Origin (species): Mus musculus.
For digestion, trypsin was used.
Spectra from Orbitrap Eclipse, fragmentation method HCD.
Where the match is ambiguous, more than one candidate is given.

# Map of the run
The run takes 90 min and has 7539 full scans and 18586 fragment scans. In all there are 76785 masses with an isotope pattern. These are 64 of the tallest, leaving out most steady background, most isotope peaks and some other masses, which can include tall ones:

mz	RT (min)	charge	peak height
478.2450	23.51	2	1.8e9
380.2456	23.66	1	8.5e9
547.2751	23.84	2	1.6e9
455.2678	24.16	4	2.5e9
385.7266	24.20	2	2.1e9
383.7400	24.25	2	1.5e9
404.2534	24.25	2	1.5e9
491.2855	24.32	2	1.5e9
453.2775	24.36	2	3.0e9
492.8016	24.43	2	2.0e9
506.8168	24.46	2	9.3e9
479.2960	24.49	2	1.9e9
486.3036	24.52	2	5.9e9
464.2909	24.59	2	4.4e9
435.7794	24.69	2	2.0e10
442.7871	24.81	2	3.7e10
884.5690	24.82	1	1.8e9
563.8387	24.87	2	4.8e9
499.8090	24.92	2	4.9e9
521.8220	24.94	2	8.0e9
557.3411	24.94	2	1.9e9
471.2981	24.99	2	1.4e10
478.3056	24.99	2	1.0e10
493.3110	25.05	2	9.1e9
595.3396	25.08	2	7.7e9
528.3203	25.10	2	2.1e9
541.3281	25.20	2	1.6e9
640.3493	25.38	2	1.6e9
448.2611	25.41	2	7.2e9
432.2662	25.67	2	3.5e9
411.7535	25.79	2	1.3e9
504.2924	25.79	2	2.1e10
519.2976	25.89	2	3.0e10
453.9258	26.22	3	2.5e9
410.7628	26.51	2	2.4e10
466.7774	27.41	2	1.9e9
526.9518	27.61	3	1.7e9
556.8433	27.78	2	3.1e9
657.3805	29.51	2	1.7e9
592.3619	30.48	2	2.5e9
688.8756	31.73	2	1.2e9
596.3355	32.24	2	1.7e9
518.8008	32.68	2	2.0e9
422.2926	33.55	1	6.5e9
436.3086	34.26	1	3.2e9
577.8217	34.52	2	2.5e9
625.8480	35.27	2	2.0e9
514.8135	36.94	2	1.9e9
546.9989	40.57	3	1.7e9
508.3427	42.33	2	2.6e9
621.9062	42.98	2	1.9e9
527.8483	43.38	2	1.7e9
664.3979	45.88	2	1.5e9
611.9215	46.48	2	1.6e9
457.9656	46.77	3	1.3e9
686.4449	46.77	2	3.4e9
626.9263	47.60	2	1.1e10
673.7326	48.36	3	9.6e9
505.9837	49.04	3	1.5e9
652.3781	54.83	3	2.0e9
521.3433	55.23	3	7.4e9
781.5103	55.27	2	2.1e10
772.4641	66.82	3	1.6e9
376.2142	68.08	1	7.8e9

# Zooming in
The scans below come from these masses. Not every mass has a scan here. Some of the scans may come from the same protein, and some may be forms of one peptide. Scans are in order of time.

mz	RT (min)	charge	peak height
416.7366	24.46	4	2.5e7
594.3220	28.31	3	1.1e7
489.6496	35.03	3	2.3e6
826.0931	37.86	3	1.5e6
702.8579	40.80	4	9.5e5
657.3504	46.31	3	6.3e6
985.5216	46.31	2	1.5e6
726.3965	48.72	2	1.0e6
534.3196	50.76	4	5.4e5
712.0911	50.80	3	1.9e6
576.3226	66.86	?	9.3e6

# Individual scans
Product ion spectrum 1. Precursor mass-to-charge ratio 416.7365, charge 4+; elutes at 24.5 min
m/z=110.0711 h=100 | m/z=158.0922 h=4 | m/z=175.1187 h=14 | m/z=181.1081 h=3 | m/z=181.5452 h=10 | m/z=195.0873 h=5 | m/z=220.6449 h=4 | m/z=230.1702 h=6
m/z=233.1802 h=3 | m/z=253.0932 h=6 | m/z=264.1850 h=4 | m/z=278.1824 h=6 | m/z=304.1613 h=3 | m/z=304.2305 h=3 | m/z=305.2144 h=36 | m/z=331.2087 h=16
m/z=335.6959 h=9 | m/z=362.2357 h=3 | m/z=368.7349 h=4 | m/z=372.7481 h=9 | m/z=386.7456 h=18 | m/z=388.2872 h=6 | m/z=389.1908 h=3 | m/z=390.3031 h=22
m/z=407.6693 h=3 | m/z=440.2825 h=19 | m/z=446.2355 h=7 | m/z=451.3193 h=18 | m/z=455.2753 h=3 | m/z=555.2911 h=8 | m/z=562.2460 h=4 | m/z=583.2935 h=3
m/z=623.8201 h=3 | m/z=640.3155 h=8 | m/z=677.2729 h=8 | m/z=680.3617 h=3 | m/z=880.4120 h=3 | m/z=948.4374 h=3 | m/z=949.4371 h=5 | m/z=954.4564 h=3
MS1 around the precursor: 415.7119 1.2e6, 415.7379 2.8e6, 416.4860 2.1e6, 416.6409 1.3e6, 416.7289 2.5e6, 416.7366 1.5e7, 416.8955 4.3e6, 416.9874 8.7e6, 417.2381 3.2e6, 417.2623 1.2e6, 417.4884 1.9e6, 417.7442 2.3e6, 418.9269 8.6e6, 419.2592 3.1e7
Peak annotations: 110.0711: Imm-H; 253.0932: HD internal; 278.1824: b2^2; 305.2144: cleaved tag; 335.6959: b3^2; 368.7349: y3^2; 390.3031: a1; 451.3193: y1; 555.2911: y6^2; 623.8201: y7^2
Possible peptides:
#1 [+304.2071]-LHDEEERK[+304.2071] - firm
Protein: Junction-mediating and -regulatory protein (Jmy, Q9QXM1)

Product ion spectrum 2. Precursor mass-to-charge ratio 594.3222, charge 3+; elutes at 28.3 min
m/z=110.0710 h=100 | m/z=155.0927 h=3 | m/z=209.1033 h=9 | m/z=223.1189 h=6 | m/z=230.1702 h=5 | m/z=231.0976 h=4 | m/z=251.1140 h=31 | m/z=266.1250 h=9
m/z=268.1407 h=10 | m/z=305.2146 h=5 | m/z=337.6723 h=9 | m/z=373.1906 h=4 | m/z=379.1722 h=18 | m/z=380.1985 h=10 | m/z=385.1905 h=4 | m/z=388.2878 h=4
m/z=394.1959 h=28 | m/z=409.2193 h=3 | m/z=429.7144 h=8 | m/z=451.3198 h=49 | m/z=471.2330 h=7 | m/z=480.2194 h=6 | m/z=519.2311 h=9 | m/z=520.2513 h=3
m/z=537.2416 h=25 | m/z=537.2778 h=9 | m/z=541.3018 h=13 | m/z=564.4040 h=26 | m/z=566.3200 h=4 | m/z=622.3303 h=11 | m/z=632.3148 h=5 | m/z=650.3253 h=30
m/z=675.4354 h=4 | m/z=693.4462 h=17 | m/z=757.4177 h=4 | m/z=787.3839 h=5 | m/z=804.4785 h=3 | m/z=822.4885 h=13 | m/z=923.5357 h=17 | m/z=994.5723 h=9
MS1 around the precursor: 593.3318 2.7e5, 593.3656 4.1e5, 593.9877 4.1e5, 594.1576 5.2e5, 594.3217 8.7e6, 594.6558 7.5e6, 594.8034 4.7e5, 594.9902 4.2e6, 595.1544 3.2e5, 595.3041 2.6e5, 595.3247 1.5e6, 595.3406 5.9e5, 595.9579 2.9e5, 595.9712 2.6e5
Peak annotations: 110.0710: Imm-H; 209.1033: HA internal; 223.1189: a2; 231.0976: TE internal; 251.1140: b2; 266.1250: HQ internal; 305.2146: cleaved tag; 379.1722: b3; 385.1905: b7-H2O^2; 394.1959: b7^2; 409.2193: TGIH internal; 429.7144: b8^2; 451.3198: y1; 471.2330: b9-H2O^2; 480.2194: b4; 519.2311: b5-H2O; 537.2416: b5; 564.4040: y2; 566.3200: y7^2; 622.3303: a6; 632.3148: b6-H2O; 650.3253: b6; 675.4354: y3-H2O; 693.4462: y3; 757.4177: y11-NH3^2; 787.3839: b7; 804.4785: y4-H2O; 822.4885: y4; 923.5357: y5; 994.5723: y6
Possible peptides:
#1 [+42.0106]-AHQTGIHATEELK[+304.2071] - firm
Protein: Twinfilin-2 (Twf2, Q9Z0P5)

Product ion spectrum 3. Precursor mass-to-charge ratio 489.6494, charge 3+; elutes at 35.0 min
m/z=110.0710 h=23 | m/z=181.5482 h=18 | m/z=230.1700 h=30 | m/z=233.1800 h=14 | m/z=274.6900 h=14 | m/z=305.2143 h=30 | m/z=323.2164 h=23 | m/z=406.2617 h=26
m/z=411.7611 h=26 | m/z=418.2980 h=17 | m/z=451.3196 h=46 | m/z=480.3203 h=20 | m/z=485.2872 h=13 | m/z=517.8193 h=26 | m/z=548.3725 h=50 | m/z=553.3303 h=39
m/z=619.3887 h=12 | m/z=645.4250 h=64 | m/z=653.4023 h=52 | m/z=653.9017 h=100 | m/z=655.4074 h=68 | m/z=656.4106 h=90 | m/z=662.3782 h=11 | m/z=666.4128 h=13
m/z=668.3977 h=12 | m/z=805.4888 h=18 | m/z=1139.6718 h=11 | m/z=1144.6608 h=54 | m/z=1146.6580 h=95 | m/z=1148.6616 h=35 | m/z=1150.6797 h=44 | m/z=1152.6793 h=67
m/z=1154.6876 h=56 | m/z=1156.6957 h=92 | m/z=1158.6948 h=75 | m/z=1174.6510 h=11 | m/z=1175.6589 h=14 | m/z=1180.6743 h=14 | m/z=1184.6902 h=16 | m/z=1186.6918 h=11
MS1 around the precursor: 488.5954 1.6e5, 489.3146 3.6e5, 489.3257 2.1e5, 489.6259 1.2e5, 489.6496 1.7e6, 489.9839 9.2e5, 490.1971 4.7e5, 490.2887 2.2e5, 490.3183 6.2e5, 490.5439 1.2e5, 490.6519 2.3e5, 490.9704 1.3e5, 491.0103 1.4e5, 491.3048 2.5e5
Peak annotations: 274.6900: y2^2; 305.2143: cleaved tag; 323.2164: y3^2; 406.2617: b1; 411.7611: b4^2; 451.3196: y1; 548.3725: y2; 553.3303: b2; 645.4250: y3; 666.4128: b3; 805.4888: b4-NH3
Possible peptides:
#1 [+304.2071]-TFLRPPK[+304.2071] - firm
Protein: DnaJ homolog subfamily C member 8 (Dnajc8, Q6NZB0)

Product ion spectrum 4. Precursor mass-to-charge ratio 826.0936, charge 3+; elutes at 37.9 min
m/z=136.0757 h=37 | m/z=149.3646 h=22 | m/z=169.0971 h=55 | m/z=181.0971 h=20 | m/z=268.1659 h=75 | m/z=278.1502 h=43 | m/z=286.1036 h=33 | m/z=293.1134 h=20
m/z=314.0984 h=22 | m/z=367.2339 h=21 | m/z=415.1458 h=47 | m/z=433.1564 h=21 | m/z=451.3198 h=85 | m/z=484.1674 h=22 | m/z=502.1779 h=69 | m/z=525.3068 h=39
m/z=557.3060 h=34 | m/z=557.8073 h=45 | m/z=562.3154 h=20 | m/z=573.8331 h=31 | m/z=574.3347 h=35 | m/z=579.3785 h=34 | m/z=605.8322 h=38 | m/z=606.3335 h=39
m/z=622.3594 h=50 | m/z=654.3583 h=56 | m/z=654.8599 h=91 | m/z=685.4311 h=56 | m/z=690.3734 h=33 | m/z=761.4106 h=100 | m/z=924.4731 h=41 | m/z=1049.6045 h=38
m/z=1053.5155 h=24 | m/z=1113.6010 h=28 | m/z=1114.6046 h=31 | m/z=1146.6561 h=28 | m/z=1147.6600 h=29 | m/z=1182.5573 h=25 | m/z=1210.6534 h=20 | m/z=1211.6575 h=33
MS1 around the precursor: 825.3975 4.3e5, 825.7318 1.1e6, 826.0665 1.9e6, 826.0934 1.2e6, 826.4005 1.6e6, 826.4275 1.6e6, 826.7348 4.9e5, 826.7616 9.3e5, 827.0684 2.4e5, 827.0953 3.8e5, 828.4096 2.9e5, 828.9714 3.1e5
Peak annotations: 136.0757: Imm-Y; 451.3198: y1; 562.3154: b2; 579.3785: y2; 690.3734: b4; 761.4106: b5; 924.4731: b6; 1053.5155: b7; 1182.5573: b8
Possible peptides:
#1 [+304.2071]-EQAGAYEEQLAQM[+15.9949]QQK[+304.2071] - firm
Protein: Golgin subfamily A member 4 (Golga4, Q91VW5)

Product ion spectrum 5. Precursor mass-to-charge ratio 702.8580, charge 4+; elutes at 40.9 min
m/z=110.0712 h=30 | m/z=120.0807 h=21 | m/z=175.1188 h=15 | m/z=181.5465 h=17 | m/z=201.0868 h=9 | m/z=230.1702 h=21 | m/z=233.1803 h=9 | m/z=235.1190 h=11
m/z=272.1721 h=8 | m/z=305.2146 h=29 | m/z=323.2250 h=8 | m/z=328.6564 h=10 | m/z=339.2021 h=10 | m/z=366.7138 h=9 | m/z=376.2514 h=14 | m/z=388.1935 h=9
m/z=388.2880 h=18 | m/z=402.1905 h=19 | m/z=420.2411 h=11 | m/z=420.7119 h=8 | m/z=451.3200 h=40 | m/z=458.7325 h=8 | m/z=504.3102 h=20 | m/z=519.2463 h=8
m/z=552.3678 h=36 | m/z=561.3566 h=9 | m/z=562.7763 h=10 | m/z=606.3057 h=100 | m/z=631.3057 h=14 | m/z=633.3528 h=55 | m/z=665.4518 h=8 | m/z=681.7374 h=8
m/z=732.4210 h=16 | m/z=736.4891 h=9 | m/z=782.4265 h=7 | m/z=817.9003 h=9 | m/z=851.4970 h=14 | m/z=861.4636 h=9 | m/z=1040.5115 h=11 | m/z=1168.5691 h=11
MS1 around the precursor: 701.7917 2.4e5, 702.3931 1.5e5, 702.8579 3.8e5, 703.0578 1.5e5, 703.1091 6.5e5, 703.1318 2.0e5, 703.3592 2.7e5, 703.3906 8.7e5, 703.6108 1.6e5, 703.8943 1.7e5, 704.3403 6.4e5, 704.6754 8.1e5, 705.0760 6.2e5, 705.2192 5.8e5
Peak annotations: 110.0712: Imm-H; 175.1188: y1; 305.2146: cleaved tag; 376.2514: b1; 504.3102: b2; 633.3528: b3; 732.4210: b4; 782.4265: y6; 817.9003: y13^2; 861.4636: b5; 1040.5115: y8; 1168.5691: y9
Possible peptides:
#1 [+304.2071]-AQEVEAELLESHQEETQQLHR - firm
Protein: Golgin subfamily A member 4 (Golga4, Q91VW5)

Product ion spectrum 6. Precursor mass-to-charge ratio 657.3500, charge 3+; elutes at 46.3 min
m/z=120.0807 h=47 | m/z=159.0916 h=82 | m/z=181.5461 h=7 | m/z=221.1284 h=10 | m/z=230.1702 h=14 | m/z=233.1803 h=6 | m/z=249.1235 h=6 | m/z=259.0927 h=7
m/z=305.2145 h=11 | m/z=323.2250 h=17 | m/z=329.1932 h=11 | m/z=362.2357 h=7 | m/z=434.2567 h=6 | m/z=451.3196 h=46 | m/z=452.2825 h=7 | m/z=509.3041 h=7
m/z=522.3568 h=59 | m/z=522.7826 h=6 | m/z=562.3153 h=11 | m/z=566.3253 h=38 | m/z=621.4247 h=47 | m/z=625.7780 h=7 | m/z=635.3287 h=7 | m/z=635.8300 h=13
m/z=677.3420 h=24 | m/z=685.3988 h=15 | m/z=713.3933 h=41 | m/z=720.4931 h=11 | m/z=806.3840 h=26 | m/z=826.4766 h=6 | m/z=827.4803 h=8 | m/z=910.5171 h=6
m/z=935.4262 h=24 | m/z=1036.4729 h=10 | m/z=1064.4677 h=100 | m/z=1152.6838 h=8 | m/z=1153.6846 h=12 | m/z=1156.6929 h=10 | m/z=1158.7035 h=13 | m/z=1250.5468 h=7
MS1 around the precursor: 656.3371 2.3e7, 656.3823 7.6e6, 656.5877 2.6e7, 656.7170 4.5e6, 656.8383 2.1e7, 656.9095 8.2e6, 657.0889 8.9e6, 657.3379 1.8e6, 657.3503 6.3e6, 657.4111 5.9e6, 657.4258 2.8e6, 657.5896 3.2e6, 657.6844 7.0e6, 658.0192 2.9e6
Peak annotations: 159.0916: Imm-W; 259.0927: EE internal; 305.2145: cleaved tag; 434.2567: b1; 451.3196: y1; 509.3041: y6-H2O^2; 522.3568: y2; 562.3153: b3; 621.4247: y3; 677.3420: b4; 720.4931: y4; 806.3840: b5; 935.4262: b6; 1036.4729: a7; 1064.4677: b7; 1250.5468: b8
Possible peptides:
#1 [+304.2071]-EGADEEEWVVAK[+304.2071] - firm
Protein: EH domain-containing protein 4 (Ehd4, Q9EQP2)

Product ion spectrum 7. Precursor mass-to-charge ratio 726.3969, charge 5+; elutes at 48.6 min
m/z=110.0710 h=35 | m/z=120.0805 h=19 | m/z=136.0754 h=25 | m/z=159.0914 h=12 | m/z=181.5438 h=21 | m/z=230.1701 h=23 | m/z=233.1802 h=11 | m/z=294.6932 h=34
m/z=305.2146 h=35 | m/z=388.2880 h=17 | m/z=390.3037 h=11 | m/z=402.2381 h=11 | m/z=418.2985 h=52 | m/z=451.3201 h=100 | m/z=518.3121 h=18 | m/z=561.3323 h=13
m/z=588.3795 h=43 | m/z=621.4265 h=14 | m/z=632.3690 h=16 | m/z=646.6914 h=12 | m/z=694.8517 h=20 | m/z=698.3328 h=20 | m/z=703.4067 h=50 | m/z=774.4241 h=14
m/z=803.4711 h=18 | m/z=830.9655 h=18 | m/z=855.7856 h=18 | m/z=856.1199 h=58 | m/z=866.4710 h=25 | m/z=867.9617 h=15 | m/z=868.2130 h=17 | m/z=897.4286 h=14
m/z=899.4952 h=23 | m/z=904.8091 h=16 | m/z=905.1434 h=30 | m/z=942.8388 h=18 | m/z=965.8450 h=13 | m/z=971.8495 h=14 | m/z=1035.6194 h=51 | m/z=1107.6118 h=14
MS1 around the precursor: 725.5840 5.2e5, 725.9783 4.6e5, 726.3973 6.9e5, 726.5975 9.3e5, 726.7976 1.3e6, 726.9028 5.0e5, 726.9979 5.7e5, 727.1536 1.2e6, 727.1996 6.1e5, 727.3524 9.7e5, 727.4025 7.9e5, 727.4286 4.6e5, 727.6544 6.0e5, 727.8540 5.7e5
Peak annotations: 110.0710: Imm-H; 120.0805: Imm-F; 136.0754: Imm-Y; 159.0914: Imm-W; 294.6932: y2^2; 305.2146: cleaved tag; 402.2381: y4^2; 451.3201: y1; 588.3795: y2; 698.3328: b3; 803.4711: y4; 855.7856: b17^3; 897.4286: b5; 904.8091: b18^3; 905.1434: b18^3 iso1; 1107.6118: b14-H2O^2
Possible peptides:
#1 [+304.2071]-YDDQAWARPPK[+304.2071]PPTFGEFLSQHK[+304.2071] - good
Protein: Coiled-coil domain-containing protein 9 (Ccdc9, Q8VC31)

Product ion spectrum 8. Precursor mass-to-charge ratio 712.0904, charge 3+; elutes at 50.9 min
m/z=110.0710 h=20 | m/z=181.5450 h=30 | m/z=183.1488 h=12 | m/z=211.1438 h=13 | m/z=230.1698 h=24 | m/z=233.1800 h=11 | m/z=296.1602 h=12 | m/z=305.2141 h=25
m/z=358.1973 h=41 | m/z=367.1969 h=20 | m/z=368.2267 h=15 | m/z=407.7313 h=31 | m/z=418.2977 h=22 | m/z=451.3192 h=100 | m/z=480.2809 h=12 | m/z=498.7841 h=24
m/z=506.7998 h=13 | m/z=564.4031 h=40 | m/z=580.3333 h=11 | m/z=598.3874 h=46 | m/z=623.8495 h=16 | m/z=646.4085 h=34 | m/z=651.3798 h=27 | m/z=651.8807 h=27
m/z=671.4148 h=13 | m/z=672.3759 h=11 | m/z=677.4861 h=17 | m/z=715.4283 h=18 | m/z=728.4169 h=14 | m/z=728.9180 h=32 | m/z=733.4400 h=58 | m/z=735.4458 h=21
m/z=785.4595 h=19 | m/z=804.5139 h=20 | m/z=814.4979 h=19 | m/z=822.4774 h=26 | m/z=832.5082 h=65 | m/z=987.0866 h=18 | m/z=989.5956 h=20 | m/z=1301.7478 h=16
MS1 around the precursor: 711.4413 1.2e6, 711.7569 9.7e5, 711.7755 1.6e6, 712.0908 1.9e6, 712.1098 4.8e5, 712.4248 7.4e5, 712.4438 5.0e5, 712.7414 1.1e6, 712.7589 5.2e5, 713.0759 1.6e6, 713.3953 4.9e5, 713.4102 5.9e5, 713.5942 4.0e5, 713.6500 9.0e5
Peak annotations: 110.0710: Imm-H; 296.1602: PPT internal; 305.2141: cleaved tag; 367.1969: PPTA internal; 368.2267: y3^2; 418.2977: b1; 451.3192: y1; 480.2809: PPTAI internal; 598.3874: y2; 646.4085: b3; 651.3798: y9^2; 651.8807: y9^2 iso1; 715.4283: b4-H2O; 733.4400: b4; 735.4458: y3; 804.5139: a5; 814.4979: b5-H2O; 822.4774: y4; 832.5082: b5; 1301.7478: y9
Possible peptides:
#1 [+304.2071]-LLDSVPPTAISHFK[+304.2071] at M+1 - good
Protein: Nucleolar RNA helicase 2 (Ddx21, Q9JIK5)

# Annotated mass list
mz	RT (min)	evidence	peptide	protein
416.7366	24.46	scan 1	[+304.2071]-LHDEEERK[+304.2071]	Jmy
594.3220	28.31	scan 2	[+42.0106]-AHQTGIHATEELK[+304.2071]	Twf2
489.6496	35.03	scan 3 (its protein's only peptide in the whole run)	[+304.2071]-TFLRPPK[+304.2071]	Dnajc8 (rests on one peptide)
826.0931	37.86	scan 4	[+304.2071]-EQAGAYEEQLAQM[+15.9949]QQK[+304.2071]	Golga4
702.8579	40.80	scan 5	[+304.2071]-AQEVEAELLESHQEETQQLHR	Golga4
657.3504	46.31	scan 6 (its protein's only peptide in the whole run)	[+304.2071]-EGADEEEWVVAK[+304.2071]	Ehd4 (rests on one peptide)
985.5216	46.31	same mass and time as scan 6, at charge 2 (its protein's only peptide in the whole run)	[+304.2071]-EGADEEEWVVAK[+304.2071]	Ehd4 (rests on one peptide)
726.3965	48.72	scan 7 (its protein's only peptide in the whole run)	[+304.2071]-YDDQAWARPPK[+304.2071]PPTFGEFLSQHK[+304.2071]	Ccdc9 (rests on one peptide)
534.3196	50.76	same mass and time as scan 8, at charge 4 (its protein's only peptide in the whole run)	[+304.2071]-LLDSVPPTAISHFK[+304.2071] at M+1	Ddx21 (rests on one peptide)
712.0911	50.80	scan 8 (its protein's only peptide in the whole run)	[+304.2071]-LLDSVPPTAISHFK[+304.2071] at M+1	Ddx21 (rests on one peptide)
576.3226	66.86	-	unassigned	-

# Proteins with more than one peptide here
- Scans 4 and 5: 2 peptides of Golgin subfamily A member 4 (Golga4, Q91VW5). These scans cover residues 832-847 and 2034-2054 of its 2238 residues.